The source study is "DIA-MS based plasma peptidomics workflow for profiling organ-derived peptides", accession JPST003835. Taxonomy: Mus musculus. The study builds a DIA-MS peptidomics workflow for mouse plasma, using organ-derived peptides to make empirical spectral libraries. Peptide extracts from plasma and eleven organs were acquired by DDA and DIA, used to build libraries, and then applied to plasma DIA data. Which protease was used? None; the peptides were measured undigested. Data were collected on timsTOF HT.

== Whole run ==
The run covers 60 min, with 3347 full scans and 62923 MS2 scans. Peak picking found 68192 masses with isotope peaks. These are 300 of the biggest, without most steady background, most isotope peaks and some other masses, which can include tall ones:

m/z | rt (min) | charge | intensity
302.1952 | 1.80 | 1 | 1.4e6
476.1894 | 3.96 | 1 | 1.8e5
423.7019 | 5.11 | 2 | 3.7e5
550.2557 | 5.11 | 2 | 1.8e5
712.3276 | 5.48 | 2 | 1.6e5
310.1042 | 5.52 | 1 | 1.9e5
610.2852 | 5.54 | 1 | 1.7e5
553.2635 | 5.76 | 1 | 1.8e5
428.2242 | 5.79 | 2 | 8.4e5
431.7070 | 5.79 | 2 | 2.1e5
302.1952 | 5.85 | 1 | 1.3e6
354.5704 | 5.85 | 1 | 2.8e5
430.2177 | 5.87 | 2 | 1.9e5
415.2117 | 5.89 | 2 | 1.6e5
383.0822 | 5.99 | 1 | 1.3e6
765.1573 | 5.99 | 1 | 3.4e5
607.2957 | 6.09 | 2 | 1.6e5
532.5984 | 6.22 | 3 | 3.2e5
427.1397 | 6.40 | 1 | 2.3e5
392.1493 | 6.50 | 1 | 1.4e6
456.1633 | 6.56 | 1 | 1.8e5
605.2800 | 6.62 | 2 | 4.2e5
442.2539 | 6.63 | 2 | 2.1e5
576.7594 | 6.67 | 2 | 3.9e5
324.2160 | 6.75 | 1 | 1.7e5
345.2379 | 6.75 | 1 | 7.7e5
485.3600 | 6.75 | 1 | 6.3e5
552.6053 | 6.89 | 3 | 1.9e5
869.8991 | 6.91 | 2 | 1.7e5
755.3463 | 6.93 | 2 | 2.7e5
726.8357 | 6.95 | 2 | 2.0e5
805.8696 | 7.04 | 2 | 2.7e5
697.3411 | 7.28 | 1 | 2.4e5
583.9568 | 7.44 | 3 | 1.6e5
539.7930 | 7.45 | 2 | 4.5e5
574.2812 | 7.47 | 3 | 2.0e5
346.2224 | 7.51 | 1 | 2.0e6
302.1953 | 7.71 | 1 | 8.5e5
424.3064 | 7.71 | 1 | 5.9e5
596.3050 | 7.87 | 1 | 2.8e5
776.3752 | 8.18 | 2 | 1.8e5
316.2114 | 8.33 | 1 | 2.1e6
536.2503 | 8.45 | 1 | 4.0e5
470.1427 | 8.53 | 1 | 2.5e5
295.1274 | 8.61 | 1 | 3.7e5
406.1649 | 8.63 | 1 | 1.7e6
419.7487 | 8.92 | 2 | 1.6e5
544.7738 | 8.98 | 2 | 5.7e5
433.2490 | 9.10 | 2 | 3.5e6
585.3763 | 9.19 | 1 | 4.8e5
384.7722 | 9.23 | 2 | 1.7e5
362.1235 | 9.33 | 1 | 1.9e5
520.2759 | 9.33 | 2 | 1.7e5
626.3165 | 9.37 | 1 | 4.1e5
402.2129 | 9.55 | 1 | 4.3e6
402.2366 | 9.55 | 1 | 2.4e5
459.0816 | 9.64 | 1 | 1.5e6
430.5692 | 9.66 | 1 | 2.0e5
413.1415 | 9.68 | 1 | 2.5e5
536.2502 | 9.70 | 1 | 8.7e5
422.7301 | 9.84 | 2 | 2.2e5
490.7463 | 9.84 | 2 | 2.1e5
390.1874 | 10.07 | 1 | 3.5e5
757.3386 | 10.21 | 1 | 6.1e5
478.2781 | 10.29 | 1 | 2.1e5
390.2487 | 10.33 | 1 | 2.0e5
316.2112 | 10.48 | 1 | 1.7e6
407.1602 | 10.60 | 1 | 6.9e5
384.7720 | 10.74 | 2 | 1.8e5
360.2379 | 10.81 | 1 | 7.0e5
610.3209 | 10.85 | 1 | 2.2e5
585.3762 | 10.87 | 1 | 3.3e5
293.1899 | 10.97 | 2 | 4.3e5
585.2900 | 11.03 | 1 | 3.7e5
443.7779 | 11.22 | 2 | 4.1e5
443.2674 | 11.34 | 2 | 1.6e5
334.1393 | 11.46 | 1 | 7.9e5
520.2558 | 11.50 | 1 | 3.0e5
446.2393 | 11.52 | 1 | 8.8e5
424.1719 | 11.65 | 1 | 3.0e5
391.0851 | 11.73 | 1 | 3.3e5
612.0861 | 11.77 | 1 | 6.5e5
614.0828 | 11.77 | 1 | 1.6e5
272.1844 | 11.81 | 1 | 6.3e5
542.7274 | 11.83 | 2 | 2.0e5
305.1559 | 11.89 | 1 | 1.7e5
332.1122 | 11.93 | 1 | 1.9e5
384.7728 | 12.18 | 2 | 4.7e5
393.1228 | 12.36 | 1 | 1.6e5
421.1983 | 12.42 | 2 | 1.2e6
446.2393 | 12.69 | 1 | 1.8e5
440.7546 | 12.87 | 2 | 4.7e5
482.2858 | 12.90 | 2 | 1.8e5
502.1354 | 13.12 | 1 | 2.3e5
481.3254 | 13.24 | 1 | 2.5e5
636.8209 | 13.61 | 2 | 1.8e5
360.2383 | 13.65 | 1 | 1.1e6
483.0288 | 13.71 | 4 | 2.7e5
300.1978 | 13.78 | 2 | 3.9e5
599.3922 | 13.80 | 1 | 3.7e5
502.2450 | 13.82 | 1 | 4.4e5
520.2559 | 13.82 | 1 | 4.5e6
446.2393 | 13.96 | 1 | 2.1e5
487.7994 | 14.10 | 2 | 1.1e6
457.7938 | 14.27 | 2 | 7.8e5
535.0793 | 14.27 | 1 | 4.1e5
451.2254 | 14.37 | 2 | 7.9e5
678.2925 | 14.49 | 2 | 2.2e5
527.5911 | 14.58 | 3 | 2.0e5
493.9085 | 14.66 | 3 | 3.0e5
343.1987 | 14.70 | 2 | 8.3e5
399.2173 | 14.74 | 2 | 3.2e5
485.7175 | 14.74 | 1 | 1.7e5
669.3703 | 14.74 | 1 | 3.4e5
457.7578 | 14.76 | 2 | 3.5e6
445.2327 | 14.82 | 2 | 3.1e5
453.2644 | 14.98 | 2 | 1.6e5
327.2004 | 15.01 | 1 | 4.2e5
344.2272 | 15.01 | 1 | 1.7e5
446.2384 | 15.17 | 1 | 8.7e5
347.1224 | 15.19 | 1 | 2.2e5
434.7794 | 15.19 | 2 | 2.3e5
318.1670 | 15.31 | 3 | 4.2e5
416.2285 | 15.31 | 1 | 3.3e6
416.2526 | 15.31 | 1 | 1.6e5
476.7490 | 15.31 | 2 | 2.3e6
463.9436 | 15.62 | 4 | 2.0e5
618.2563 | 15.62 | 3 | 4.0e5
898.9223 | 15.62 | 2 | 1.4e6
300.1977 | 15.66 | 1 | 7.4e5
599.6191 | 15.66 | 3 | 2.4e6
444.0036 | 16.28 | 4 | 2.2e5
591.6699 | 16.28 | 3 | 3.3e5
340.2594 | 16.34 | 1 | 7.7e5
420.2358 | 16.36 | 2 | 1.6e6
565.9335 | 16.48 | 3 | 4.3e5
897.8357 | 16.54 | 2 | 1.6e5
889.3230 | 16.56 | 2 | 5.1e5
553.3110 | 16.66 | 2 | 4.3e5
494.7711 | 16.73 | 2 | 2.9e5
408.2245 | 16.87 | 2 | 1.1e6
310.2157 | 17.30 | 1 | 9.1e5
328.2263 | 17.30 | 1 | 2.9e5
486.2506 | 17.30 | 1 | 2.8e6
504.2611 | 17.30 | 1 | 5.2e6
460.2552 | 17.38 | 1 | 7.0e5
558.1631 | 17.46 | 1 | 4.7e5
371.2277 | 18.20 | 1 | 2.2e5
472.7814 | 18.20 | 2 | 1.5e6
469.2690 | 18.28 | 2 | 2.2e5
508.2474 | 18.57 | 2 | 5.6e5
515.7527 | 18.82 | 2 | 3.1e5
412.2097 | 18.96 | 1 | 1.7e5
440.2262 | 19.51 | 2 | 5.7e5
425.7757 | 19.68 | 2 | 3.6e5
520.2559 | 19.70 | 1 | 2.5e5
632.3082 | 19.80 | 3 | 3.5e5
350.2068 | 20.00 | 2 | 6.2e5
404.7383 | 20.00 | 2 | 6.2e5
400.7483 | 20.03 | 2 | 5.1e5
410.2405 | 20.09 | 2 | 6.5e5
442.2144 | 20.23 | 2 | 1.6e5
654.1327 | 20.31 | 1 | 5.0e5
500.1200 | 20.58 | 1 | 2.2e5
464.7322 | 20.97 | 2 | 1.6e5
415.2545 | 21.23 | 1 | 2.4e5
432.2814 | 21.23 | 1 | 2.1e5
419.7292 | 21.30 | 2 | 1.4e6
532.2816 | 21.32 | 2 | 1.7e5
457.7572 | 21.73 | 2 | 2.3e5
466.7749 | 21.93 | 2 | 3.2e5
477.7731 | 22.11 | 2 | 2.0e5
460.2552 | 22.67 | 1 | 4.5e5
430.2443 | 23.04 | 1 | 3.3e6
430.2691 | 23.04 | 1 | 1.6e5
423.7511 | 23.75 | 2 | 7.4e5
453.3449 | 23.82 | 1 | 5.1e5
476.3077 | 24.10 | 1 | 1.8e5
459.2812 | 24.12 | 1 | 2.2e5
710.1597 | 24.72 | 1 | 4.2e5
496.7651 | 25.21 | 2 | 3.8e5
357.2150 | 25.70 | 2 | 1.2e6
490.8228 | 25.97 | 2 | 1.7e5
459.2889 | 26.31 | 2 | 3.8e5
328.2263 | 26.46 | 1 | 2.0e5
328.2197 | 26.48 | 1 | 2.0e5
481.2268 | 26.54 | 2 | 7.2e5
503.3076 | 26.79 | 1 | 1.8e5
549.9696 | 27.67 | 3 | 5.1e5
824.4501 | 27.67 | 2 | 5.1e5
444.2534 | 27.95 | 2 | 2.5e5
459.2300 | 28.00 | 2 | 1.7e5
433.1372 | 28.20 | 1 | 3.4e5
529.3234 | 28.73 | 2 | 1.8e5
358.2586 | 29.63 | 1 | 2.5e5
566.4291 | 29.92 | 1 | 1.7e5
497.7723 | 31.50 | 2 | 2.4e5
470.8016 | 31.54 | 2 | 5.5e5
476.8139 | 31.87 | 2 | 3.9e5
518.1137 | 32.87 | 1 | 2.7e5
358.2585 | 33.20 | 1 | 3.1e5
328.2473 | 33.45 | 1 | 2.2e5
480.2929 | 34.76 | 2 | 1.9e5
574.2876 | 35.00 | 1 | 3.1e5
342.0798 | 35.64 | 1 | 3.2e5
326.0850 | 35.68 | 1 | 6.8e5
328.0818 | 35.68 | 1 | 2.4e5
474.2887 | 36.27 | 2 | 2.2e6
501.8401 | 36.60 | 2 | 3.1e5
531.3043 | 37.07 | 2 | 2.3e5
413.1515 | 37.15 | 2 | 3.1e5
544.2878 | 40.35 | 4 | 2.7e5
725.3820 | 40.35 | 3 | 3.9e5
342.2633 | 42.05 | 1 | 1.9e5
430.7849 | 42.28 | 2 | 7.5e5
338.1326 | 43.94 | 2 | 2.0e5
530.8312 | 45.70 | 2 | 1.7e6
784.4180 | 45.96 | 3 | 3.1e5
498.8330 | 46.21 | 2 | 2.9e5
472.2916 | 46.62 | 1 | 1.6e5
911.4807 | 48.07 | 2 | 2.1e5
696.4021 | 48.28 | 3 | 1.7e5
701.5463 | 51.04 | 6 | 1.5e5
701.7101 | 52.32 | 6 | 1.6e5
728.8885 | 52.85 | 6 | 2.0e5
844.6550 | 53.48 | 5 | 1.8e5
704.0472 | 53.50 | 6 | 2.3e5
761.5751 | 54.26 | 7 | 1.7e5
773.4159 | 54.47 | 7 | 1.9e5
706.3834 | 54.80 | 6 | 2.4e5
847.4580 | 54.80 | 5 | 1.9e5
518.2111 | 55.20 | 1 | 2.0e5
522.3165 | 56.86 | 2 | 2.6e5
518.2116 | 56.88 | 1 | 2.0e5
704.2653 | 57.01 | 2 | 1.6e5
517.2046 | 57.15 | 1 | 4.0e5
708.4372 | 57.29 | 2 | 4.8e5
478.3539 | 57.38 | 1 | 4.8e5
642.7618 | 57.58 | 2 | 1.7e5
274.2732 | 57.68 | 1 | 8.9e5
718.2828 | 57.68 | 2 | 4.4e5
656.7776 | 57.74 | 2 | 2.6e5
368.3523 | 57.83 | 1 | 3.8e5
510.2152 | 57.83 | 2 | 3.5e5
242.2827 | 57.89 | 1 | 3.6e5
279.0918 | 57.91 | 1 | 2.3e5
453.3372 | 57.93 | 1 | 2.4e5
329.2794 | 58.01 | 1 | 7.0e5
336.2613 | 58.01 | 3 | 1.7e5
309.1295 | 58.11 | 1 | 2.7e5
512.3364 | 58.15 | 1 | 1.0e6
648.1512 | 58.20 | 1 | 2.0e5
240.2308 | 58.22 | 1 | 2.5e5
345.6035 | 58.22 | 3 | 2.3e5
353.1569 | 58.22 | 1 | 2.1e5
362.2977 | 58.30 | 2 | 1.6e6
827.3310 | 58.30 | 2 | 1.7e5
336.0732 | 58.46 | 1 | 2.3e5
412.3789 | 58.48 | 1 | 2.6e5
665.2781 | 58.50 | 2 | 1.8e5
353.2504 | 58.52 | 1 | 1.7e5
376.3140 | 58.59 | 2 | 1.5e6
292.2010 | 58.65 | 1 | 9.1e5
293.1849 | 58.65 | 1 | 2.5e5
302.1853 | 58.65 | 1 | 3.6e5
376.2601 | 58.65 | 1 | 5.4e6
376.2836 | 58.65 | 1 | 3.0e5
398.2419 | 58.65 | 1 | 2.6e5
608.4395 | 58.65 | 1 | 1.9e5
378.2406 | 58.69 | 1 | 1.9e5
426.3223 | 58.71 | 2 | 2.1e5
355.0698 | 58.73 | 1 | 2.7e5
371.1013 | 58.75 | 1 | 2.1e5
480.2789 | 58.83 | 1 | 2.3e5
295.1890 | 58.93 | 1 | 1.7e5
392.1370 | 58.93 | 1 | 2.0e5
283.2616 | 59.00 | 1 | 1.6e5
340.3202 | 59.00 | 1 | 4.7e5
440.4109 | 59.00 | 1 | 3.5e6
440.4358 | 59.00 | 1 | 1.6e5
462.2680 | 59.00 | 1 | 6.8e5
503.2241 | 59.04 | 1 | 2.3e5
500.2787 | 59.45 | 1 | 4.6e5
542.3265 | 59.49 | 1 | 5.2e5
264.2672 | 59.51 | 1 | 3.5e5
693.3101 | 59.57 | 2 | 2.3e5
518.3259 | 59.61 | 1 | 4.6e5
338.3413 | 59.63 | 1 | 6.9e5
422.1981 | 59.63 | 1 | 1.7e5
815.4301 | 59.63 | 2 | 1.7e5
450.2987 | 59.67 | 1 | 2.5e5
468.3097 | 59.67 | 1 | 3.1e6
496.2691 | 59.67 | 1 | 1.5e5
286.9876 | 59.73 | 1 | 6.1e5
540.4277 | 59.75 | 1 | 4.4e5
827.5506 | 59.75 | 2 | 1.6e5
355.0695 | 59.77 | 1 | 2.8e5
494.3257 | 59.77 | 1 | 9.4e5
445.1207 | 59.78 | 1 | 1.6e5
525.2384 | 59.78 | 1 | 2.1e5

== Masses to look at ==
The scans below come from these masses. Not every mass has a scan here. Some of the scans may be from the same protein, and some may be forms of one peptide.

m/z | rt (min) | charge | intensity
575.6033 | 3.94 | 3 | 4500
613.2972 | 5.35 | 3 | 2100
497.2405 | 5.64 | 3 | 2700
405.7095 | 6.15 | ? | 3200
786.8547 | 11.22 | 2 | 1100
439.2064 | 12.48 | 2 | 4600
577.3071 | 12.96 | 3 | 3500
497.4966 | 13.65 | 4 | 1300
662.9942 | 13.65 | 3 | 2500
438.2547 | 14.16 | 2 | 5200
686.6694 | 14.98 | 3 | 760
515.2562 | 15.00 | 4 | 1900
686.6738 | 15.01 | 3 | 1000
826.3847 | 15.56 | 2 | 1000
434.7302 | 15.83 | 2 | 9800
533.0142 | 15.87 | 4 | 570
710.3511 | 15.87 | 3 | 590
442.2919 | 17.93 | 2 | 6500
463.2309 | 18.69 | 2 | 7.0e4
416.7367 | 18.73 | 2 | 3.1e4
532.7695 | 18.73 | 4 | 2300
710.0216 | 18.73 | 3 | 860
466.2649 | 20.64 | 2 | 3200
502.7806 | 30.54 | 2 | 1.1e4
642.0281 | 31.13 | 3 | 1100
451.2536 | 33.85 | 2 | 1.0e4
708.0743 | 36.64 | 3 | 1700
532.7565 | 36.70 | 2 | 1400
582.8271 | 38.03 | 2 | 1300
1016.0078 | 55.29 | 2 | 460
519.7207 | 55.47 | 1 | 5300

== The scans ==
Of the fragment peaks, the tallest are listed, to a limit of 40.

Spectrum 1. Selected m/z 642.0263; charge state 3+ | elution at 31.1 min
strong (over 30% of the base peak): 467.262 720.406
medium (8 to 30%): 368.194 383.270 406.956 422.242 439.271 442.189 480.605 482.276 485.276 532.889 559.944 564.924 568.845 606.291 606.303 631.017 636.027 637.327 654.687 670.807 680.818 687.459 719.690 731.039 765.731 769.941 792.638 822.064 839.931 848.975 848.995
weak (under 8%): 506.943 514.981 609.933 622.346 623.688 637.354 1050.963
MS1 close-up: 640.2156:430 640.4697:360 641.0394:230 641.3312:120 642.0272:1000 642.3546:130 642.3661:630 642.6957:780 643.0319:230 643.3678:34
Fragment ions:
368.19,b5-18
467.26,b6-18
485.28,b6
622.35,y12(2+)
636.03,parent-18(3+)
720.41,y14(2+)
769.94,y15(2+)
848.98,y17(2+)
Proposed peptide: GGIGTVPVGRVETGVLKPGM
ID confidence: 60%

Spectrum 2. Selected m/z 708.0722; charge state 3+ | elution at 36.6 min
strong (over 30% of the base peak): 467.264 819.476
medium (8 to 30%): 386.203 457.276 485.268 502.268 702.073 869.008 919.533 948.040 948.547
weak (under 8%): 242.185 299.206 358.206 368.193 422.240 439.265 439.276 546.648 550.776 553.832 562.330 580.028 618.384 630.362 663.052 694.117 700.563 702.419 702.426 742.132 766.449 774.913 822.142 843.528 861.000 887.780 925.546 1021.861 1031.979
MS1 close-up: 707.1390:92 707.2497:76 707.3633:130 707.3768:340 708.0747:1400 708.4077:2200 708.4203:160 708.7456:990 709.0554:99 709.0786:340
Fragment ions:
242.19,int LK
358.21,a5
368.19,b5-18
386.20,b5
457.28,a6
467.26,b6-18
485.27,b6
502.27,y5
630.36,y6
702.07,parent-18(3+)
819.48,y16(2+)
869.01,y17(2+)
919.53,y18(2+)
948.04,y19(2+)
948.55,y19(2+) iso1
Proposed peptide: GGIGTVPVGRVETGVLKPGMVV
ID confidence: 90%

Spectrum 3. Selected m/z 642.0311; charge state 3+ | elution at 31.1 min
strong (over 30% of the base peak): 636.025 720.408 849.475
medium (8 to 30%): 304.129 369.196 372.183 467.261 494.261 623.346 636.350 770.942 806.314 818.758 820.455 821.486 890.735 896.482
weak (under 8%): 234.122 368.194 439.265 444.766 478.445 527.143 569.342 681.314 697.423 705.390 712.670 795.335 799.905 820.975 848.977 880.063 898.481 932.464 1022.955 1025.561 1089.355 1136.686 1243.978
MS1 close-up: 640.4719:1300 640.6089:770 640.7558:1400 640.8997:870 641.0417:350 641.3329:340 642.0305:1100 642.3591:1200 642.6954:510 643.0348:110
Compared with scan 2, this peptide measures about 198.12 Da lighter. Moved by the same mass, divided by the ion's charge: scan 2's y16(2+) to 720.41 (y14(2+) here), y18(2+) to 820.46 (y16(2+) here), y19(2+) to 848.98 (y17(2+) here).
Fragment ions:
304.13,y3
368.19,b5-18
467.26,b6-18
636.03,parent-18(3+)
636.35,parent-17(3+)
720.41,y14(2+)
820.46,y16(2+)
848.98,y17(2+)
Proposed peptide: GGIGTVPVGRVETGVLKPGM
ID confidence: 60%

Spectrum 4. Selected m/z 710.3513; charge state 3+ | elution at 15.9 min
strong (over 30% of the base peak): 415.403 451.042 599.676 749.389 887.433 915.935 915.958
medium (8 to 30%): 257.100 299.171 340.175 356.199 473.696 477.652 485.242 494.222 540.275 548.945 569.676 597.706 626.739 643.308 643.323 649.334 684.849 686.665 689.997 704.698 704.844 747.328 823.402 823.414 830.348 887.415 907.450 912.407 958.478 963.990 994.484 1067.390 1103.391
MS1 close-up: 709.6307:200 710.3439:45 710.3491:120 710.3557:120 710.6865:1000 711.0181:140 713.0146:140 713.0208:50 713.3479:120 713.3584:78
Fragment ions:
299.17,b4
356.20,b5
485.24,b6
649.33,y12(2+)
684.85,y13(2+)
887.43,b18(2+)
915.94,y17(2+)
Proposed peptide: AAGVGEFEAGISKNGQTREHA
ID confidence: 90%

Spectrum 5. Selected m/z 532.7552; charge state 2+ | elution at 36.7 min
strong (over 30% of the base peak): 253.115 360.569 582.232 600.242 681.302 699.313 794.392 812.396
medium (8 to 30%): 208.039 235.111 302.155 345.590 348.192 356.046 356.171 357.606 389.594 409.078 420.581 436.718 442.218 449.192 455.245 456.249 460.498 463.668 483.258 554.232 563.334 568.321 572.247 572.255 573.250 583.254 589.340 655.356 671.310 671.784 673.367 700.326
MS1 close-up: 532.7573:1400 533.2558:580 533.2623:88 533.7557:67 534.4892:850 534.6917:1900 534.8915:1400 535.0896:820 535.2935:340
Fragment ions:
235.11,y2-18
253.12,y2
348.19,y3-18
356.17,int FAH
572.25,a5
582.23,b5-18
600.24,b5
655.36,y6-18
671.31,a6
673.37,y6
681.30,b6-18
699.31,b6
794.39,b7-18
812.40,b7
Proposed peptide: EDFAHVISF
ID confidence: 85%

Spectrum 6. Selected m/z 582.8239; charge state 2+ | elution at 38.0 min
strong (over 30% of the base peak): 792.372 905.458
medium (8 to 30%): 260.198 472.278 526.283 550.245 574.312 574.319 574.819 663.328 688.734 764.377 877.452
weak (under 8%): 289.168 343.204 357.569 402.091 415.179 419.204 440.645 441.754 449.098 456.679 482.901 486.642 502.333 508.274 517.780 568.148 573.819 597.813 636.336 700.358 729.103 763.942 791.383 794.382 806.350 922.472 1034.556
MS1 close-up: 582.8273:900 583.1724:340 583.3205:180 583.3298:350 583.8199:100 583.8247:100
Fragment ions:
260.20,y2
419.20,b3
508.27,b8-18(2+)
550.25,b4
573.82,parent-18(2+)
574.31,parent-17(2+)
574.82,parent-17(2+) iso1
663.33,b5
764.38,a6
792.37,b6
905.46,b7
Proposed peptide: RDFMLELKL
ID confidence: 99%

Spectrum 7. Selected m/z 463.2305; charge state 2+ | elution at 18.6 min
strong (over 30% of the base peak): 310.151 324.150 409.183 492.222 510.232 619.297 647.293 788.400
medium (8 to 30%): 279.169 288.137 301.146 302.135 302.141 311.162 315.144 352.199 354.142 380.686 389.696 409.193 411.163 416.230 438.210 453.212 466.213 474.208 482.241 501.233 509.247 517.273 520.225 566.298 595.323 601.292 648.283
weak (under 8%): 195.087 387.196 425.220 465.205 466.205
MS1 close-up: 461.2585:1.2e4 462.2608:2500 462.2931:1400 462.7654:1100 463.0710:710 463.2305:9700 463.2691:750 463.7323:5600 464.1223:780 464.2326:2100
Fragment ions:
195.09,b2
279.17,y2
315.14,b6-18(2+)
324.15,b6(2+)
352.20,int THL
354.14,int DTH
380.69,b7(2+)
409.18,b4
416.23,y3
453.21,int VDTH
492.22,b5-18
510.23,b5
517.27,y4
619.30,a6
647.29,b6
788.40,y7
Proposed peptide: HGVDTHLF
ID confidence: 99%

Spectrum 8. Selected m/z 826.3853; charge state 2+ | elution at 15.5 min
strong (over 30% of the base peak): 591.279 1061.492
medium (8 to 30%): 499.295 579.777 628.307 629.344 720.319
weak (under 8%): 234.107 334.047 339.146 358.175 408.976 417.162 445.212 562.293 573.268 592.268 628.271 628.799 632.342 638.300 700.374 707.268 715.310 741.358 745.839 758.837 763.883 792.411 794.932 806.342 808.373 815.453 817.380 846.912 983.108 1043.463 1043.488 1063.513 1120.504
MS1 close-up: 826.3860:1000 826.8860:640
Fragment ions:
234.11,y2
358.18,int PPY
445.21,int PPYS
573.27,y5-18
579.78,b11(2+)
591.28,y5
628.31,b12(2+)
629.34,b6
720.32,y6
817.38,parent-18(2+)
1043.49,b10-18
1061.49,b10
Proposed peptide: VGVNKMDSTEPPYSQ
ID confidence: 90%

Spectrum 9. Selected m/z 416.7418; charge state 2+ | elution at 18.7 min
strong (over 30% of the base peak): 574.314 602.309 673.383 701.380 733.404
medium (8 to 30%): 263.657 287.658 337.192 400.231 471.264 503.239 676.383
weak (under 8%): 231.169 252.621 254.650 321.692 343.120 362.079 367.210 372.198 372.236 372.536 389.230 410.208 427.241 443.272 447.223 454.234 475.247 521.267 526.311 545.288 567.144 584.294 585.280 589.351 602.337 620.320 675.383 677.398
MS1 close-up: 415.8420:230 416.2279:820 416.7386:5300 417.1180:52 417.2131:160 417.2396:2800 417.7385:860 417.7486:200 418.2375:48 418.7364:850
Fragment ions:
231.17,y2
367.21,y7(2+)
372.20,int GSRA
372.24,a4
400.23,b4
443.27,a5
471.26,b5
574.31,a6
584.29,b6-18
585.28,b6-17
589.35,y5
602.31,b6
673.38,a7
676.38,y6
701.38,b7
733.40,y7
Proposed peptide: VGSRAMVL
ID confidence: 99%

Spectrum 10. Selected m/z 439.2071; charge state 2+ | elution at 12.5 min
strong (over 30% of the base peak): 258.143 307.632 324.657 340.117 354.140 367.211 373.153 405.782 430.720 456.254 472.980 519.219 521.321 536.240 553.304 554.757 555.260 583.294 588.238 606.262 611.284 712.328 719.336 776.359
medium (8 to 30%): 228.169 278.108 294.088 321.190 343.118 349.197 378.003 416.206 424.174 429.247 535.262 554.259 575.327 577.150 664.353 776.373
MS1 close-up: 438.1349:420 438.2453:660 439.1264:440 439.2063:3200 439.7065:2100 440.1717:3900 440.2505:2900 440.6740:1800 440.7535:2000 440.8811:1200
Fragment ions:
258.14,int GIS
354.14,int HSE
519.22,y4
583.29,b6
588.24,y5-18
606.26,y5
712.33,b7
719.34,y6
776.36,y7
Proposed peptide: TGISHSEF
ID confidence: 98%

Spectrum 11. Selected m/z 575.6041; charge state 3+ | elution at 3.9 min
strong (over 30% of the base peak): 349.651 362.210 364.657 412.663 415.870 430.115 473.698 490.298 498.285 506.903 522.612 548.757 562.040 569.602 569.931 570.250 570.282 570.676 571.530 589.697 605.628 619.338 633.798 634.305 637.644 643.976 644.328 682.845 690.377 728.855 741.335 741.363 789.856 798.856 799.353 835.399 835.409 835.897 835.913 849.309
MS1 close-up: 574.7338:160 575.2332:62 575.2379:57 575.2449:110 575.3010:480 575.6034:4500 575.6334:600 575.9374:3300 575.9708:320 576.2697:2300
Fragment ions:
362.21,y4
473.70,b10-18(2+)
490.30,y5
569.60,parent-18(3+)
569.93,parent-17(3+)
619.34,y6
633.80,y13(2+)
634.31,y13(2+) iso1
690.38,y7
741.34,y16(2+)
789.86,y17-18(2+)
798.86,y17(2+)
799.35,y17(2+) iso1
Proposed peptide: KDSGASTDDSAAEKKGGT
ID confidence: 90%

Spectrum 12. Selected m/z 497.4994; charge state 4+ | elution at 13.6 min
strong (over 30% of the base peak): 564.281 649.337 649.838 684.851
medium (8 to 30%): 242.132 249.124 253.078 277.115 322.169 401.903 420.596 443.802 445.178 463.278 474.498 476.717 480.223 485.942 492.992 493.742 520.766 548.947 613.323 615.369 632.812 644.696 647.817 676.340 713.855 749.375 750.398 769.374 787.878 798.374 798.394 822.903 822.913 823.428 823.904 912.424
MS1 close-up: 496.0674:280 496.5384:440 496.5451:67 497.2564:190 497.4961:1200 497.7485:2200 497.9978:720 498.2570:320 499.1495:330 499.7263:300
Fragment ions:
492.99,parent-18(4+)
520.77,y9(2+)
548.95,y15(3+)
564.28,y10(2+)
649.34,y12(2+)
649.84,y12(2+) iso1
676.34,y13-17(2+)
684.85,y13(2+)
749.38,y14(2+)
798.39,y7
822.91,y15(2+)
912.42,y8
Proposed peptide: GVGEFEAGISKNGQTREHA
ID confidence: 90%

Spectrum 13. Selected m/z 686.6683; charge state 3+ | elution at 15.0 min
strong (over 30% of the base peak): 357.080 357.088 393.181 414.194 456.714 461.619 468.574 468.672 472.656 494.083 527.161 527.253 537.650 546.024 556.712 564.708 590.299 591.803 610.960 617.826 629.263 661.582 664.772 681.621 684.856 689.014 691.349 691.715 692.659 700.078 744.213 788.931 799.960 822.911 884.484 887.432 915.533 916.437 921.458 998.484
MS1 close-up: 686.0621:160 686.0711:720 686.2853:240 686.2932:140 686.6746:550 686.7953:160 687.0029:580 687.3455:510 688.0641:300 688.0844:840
Fragment ions:
414.19,b5
456.71,y8(2+)
610.96,y17(3+)
684.86,y13(2+)
822.91,y15(2+)
887.43,y16(2+)
916.44,b18(2+)
Proposed peptide: AGVGEFEAGISKNGQTREHA
ID confidence: 90%

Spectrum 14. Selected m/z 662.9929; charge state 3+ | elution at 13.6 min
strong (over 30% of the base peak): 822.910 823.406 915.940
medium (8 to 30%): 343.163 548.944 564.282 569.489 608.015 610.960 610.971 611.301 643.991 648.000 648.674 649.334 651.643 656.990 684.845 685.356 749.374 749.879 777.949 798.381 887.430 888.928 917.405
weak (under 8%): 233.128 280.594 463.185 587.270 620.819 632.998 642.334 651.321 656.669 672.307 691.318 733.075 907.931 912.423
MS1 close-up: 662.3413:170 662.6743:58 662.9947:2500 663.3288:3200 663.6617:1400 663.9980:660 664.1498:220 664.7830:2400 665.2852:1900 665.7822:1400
Same neutral mass as scan 12, in a different charge state and at about the same time. Shared peaks include scan 12's y7, y8, y10(2+), y12(2+), y13(2+), y14(2+) and y15(2+).
Fragment ions:
343.16,b4
463.19,int GEFE
564.28,y10(2+)
610.96,y17(3+)
620.82,y11(2+)
649.33,y12(2+)
656.99,parent-18(3+)
672.31,b7-18
684.85,y13(2+)
749.37,y14(2+)
749.88,y14(2+) iso1
798.38,y7
822.91,y15(2+)
823.41,y15(2+) iso1
887.43,y16(2+)
912.42,y8
915.94,y17(2+)
Proposed peptide: GVGEFEAGISKNGQTREHA
ID confidence: 99%

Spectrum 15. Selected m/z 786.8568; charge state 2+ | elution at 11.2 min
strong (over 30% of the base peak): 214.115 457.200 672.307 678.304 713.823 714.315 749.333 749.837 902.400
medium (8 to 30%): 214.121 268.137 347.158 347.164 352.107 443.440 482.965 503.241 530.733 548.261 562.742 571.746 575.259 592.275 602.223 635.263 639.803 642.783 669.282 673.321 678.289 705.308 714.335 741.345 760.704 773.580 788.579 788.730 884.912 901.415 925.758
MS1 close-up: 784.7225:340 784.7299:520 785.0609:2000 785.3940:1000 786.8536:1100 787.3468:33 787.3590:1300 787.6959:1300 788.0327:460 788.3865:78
Fragment ions:
214.12,b2
268.14,b3-17
347.16,y4
457.20,b5
548.26,b11(2+)
575.26,y6
672.31,y7
678.30,b13(2+)
705.31,b14-17(2+)
713.82,b14(2+)
749.33,b15(2+)
749.84,b15(2+) iso1
901.42,b9
Proposed peptide: NVAGDSKNDPPMEAAG
ID confidence: 99%

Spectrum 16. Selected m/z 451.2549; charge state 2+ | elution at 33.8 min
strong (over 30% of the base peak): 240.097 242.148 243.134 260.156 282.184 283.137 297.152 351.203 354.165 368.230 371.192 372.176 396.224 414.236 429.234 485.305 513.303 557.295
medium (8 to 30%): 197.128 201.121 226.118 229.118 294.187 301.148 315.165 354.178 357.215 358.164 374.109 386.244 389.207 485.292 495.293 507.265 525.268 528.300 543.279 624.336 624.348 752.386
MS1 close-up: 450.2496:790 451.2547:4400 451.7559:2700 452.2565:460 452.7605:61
Fragment ions:
229.12,int VE
242.15,y2-18
243.13,y2-17
260.16,y2
283.14,b4-18
301.15,b4
357.22,int GVSL
371.19,y3-18
372.18,y3-17
389.21,y3
396.22,b5-18
414.24,b5
429.23,int SLVE
485.31,a6
495.29,b6-18
513.30,b6
624.34,b7-18
752.39,b8-18
Proposed peptide: GGVSLVEQL
ID confidence: 99%

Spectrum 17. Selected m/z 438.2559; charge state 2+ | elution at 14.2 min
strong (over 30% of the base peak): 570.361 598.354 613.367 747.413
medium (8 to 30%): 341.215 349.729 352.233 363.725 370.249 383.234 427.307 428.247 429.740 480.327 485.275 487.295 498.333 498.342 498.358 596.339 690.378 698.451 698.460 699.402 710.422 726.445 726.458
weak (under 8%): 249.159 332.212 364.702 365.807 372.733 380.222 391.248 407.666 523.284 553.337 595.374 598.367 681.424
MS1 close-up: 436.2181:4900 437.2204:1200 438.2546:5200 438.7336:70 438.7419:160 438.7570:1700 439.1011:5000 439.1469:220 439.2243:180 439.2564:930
Fragment ions:
363.73,b7(2+)
427.31,b4
429.74,parent-17(2+)
480.33,b5-18
498.34,b5
596.34,b6-17
613.37,b6
690.38,y6
698.46,a7
726.45,b7
747.41,y7
Proposed peptide: KGLKADLM
ID confidence: 98%

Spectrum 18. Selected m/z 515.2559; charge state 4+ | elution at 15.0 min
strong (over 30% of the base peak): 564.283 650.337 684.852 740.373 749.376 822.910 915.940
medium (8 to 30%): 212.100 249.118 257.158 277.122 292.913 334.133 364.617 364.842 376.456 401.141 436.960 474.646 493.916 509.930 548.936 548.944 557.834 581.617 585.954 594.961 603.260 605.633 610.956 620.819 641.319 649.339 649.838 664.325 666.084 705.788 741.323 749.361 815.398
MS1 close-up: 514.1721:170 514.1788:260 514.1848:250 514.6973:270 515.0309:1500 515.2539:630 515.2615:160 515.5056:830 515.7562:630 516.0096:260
The same neutral mass as scan 13, at another charge and at about the same time. The peaks in common include scan 13's y13(2+), y15(2+) and y17(3+).
Fragment ions:
548.94,y15(3+)
564.28,y10(2+)
610.96,y17(3+)
620.82,y11(2+)
649.34,y12(2+)
649.84,y12(2+) iso1
684.85,y13(2+)
740.37,y14-18(2+)
749.38,y14(2+)
822.91,y15(2+)
915.94,y17(2+)
Proposed peptide: AGVGEFEAGISKNGQTREHA
ID confidence: 90%

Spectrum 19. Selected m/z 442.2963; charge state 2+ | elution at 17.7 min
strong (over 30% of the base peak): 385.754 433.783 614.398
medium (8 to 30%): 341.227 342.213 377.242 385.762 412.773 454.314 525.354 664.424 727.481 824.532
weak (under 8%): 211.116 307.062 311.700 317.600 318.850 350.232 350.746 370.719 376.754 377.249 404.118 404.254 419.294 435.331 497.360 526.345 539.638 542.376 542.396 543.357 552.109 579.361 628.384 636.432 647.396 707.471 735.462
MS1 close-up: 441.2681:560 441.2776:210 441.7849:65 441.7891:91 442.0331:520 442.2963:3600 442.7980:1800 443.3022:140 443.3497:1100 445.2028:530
Fragment ions:
341.23,b3
342.21,y3-17
376.75,b7(2+)
433.78,parent-17(2+)
454.31,b4
497.36,a5
525.35,b5
526.35,y5-17
543.36,y5
614.40,y6
664.42,b6-17
727.48,y7
735.46,b7-17
Proposed peptide: RLAIARAL
ID confidence: 90%

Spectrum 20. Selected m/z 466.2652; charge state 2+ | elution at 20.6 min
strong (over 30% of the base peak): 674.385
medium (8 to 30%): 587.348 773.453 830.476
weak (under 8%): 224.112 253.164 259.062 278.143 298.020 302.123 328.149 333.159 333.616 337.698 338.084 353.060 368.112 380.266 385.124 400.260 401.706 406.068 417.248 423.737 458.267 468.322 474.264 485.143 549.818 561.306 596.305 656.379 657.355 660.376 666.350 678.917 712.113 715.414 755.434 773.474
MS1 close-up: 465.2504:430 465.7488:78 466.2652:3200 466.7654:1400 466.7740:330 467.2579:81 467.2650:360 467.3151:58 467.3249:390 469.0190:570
Fragment ions:
337.70,y6(2+)
458.27,b5
474.26,y4
587.35,y5
656.38,y6-18
657.36,y6-17
674.39,y6
755.43,y7-18
773.45,y7
830.48,y8
Proposed peptide: TGVSLREGL
ID confidence: 99%

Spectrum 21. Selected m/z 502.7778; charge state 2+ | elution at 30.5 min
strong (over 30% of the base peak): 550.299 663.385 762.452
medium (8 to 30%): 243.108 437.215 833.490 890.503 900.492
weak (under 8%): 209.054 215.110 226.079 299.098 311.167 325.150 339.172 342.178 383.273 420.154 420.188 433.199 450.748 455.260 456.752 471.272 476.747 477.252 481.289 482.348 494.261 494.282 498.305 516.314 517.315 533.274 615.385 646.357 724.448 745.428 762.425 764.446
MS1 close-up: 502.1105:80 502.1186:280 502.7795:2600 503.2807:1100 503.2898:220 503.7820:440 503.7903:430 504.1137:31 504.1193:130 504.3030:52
Fragment ions:
226.08,b3-17
243.11,b3
325.15,b4-17
342.18,b4
420.19,y3-17
437.22,y3
455.26,b5
482.35,int VLLR
498.31,int LLRD
533.27,y4-17
550.30,y4
646.36,y5-17
663.39,y5
724.45,b7
745.43,y6-17
762.45,y6
833.49,y7
890.50,y8
Proposed peptide: NGAVLLRDF
ID confidence: 99%

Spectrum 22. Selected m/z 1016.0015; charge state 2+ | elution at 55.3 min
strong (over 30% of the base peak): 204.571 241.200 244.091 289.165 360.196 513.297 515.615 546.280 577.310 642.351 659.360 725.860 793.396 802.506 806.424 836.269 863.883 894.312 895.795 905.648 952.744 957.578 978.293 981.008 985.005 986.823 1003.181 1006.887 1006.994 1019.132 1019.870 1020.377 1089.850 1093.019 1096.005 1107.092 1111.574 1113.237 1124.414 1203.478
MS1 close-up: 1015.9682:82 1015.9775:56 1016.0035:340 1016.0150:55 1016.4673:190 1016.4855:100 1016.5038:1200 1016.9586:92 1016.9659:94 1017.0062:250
Fragment ions:
289.17,y3
360.20,y4
546.28,y5
642.35,b7-18
659.36,y6
793.40,y14(2+)
806.42,y7
1006.99,parent-18(2+)
1111.57,y10
Proposed peptide: LSASSLTMESFAFLWAGGR
ID confidence: 90%

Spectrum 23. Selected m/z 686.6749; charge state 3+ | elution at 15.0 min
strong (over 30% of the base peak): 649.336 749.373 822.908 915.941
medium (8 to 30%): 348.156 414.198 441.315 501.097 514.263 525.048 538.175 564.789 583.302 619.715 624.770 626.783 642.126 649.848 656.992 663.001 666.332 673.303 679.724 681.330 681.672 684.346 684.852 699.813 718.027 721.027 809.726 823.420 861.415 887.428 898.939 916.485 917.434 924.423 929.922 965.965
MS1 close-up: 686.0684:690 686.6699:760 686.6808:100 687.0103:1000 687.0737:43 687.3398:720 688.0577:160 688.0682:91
The same neutral mass as scan 18, in a different charge state and at about the same time. Shared peaks include scan 18's y12(2+), y13(2+), y14(2+), y15(2+) and y17(2+).
Fragment ions:
348.16,int FEA
414.20,b5
564.79,b12-18(2+)
649.34,y12(2+)
684.85,y13(2+)
749.37,y14(2+)
822.91,y15(2+)
887.43,y16(2+)
915.94,y17(2+)
Proposed peptide: AGVGEFEAGISKNGQTREHA
ID confidence: 90%

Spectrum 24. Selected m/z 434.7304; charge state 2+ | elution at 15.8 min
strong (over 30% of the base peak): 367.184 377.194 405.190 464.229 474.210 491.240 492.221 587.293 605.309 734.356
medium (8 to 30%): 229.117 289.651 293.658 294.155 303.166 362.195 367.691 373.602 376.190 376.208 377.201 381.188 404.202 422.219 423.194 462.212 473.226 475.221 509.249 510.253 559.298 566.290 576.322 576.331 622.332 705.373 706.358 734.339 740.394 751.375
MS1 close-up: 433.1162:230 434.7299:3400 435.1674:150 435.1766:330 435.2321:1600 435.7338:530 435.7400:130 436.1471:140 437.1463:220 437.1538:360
Fragment ions:
229.12,y2-18
294.16,int GVH
367.18,b7-18(2+)
376.19,b7(2+)
381.19,int GVHS
404.20,b4-18
405.19,b4-17
422.22,b4
491.24,b5-18
492.22,b5-17
509.25,b5
566.29,y5-18
605.31,b6-17
622.33,b6
734.34,b7-17
740.39,y7
751.38,b7
Proposed peptide: QGVHSLEV
ID confidence: 90%

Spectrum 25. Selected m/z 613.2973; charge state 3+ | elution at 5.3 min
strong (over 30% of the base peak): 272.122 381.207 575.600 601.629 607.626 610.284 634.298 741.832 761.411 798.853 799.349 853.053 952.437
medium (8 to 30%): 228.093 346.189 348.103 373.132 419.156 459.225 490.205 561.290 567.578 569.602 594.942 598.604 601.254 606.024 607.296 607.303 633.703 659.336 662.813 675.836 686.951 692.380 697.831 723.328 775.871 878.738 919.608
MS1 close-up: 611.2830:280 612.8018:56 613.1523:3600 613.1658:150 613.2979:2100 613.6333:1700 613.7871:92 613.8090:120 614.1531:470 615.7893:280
Fragment ions:
381.21,y8(2+)
575.60,y18(3+)
607.30,parent-18(3+)
607.63,parent-17(3+)
610.28,b13(2+)
659.34,b7
697.83,y15(2+)
761.41,y8
798.85,y17(2+)
Proposed peptide: LKDSGASTDDSAAEKKGGT
ID confidence: 90%

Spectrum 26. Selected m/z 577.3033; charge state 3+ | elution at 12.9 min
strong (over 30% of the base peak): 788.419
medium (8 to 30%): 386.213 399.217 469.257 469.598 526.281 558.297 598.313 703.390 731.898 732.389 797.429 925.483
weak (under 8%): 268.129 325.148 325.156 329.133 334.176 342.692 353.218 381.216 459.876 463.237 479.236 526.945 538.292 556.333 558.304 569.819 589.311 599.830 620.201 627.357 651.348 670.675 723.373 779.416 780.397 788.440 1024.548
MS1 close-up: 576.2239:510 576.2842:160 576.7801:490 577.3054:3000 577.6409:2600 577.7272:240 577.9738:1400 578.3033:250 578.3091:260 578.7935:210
Fragment ions: nothing assigned
Proposed peptide: none found

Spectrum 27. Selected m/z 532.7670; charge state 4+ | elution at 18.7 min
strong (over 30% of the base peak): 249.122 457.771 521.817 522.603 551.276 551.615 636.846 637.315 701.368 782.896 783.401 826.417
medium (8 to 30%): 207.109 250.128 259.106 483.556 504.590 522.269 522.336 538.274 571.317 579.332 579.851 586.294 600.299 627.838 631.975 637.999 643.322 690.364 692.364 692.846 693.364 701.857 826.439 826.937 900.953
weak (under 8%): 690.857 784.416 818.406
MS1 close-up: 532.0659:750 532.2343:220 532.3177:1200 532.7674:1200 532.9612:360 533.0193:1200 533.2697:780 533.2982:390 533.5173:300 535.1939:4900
Fragment ions:
457.77,y7(2+)
521.82,y8(2+)
522.27,y12(3+)
551.28,y13(3+)
551.62,y13(3+) iso1
571.32,y4-17
579.33,y9(2+)
600.30,y14(3+)
627.84,y10-18(2+)
636.85,y10(2+)
643.32,y15(3+)
692.36,y11-18(2+)
692.85,y11-17(2+)
701.37,y11(2+)
782.90,y12(2+)
783.40,y12(2+) iso1
826.42,y13(2+)
Proposed peptide: SLEFSYEDDKPTKRARW
ID confidence: 99%

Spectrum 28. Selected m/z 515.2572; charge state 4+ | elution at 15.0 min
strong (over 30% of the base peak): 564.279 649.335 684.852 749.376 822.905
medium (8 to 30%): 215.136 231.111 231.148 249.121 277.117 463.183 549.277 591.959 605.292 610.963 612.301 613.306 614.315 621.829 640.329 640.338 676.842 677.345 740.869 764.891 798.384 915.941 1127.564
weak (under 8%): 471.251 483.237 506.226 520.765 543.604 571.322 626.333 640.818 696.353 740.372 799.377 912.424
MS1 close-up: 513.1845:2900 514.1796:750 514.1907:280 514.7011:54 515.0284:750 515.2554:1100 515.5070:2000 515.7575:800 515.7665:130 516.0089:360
The same neutral mass as scan 23, at another charge and at about the same time. The peaks in common include that scan's y12(2+), y13(2+), y14(2+), y15(2+) and y17(2+).
Fragment ions:
277.12,int EF
463.18,int GEFE
520.77,y9(2+)
564.28,y10(2+)
591.96,y16(3+)
610.96,y17(3+)
612.30,y11-17(2+)
613.31,y5
640.33,y12-18(2+)
640.82,y12-17(2+)
649.34,y12(2+)
684.85,y13(2+)
740.37,y14-18(2+)
740.87,y14-17(2+)
749.38,y14(2+)
798.38,y7
822.91,y15(2+)
912.42,y8
915.94,y17(2+)
1127.56,y10
Proposed peptide: AGVGEFEAGISKNGQTREHA
ID confidence: 99%

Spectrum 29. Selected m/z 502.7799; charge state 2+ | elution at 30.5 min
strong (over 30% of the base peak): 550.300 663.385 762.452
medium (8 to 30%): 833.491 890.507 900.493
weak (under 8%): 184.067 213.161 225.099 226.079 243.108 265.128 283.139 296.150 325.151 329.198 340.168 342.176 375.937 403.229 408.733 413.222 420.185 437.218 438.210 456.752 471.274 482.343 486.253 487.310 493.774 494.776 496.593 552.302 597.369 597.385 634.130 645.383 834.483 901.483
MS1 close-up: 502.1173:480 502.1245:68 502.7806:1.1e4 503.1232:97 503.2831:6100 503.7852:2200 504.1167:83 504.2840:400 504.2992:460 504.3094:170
Same precursor as scan 21 and at about the same time. Shared peaks include that scan's b3, b4, y3, y4, y5, y6, y7 and y8.
Fragment ions:
213.16,int VL
225.10,b3-18
226.08,b3-17
243.11,b3
325.15,b4-17
342.18,b4
408.73,y7-17(2+)
420.19,y3-17
437.22,y3
482.34,int VLLR
493.77,parent-18(2+)
550.30,y4
645.38,y5-18
663.39,y5
762.45,y6
833.49,y7
890.51,y8
Proposed peptide: NGAVLLRDF
ID confidence: 99%

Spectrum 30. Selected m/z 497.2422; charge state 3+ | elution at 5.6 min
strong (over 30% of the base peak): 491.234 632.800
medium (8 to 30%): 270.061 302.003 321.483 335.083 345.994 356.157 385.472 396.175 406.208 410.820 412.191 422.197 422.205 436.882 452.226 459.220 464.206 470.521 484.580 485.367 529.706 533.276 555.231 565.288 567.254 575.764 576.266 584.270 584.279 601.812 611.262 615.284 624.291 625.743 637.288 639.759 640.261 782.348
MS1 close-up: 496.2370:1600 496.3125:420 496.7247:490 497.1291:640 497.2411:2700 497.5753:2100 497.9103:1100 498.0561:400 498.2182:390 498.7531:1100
Fragment ions: nothing assigned
Proposed peptide: not identified

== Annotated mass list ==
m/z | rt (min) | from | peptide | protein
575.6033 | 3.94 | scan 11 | KDSGASTDDSAAEKKGGT | Plxdc2
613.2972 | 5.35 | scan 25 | LKDSGASTDDSAAEKKGGT | Plxdc2
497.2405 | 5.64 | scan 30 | no label | -
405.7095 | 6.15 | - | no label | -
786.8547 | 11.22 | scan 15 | NVAGDSKNDPPMEAAG | Eef1a1
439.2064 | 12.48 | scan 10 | TGISHSEF | Trit1
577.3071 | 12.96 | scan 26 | no label | -
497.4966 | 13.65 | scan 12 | GVGEFEAGISKNGQTREHA | Eef1a1 (or a close relative)
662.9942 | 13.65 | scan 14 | GVGEFEAGISKNGQTREHA | Eef1a1 (or a close relative)
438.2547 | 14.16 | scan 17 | KGLKADLM | Hnrnpu
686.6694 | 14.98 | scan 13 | AGVGEFEAGISKNGQTREHA | Eef1a1 (or a close relative)
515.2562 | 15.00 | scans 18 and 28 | AGVGEFEAGISKNGQTREHA | Eef1a1 (or a close relative)
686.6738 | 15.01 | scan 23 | AGVGEFEAGISKNGQTREHA | Eef1a1 (or a close relative)
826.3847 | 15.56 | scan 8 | VGVNKMDSTEPPYSQ | Eef1a1
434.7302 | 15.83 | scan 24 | QGVHSLEV | Clpb
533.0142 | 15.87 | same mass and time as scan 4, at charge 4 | AAGVGEFEAGISKNGQTREHA | Eef1a1 (or a close relative)
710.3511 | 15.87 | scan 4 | AAGVGEFEAGISKNGQTREHA | Eef1a1 (or a close relative)
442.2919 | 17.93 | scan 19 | RLAIARAL | -
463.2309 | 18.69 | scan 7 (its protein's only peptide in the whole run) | HGVDTHLF | Snta1 (rests on one peptide)
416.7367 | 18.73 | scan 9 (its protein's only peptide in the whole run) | VGSRAMVL | Ubr2 (rests on one peptide)
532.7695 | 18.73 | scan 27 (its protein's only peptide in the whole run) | SLEFSYEDDKPTKRARW | Pxdn (rests on one peptide)
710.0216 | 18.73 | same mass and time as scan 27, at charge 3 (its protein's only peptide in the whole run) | SLEFSYEDDKPTKRARW | Pxdn (rests on one peptide)
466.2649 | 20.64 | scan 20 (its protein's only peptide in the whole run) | TGVSLREGL | Cyc1 (rests on one peptide)
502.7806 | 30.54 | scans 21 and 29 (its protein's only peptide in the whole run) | NGAVLLRDF | Eci2 (rests on one peptide)
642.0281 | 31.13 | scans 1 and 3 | GGIGTVPVGRVETGVLKPGM (uncertain) | Eef1a1, if the peptide is right
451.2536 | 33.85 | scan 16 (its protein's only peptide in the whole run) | GGVSLVEQL | Hars1 (rests on one peptide)
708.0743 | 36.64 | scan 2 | GGIGTVPVGRVETGVLKPGMVV | Eef1a1
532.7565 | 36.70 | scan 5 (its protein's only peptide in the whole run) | EDFAHVISF | Prpf40b (rests on one peptide)
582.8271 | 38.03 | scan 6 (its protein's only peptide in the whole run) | RDFMLELKL | Gbp4 (or a close relative) (rests on one peptide)
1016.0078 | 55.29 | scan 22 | LSASSLTMESFAFLWAGGR | Hnrnpu
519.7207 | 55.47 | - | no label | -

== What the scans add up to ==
- Scans 2, 4, 8, 12, 13, 14, 15, 18, 23 and 28: 6 peptides of Elongation factor 1-alpha 1 (Eef1a1, P10126). These scans cover residues 117-137, 150-164, 257-278 and 324-339 of its 462 residues. 3 of the peptides could also come from a close relative. Scans 1 and 3 may belong here too.
- Scans 11 and 25: 2 peptides of Plexin domain-containing protein 2 (Plxdc2, Q9DC11). These scans cover residues 434-452 of its 530 residues.
- Scans 17 and 22: 2 peptides of Heterogeneous nuclear ribonucleoprotein U (Hnrnpu, Q8VEK3). These scans cover residues 28-35 and 282-300 of its 800 residues.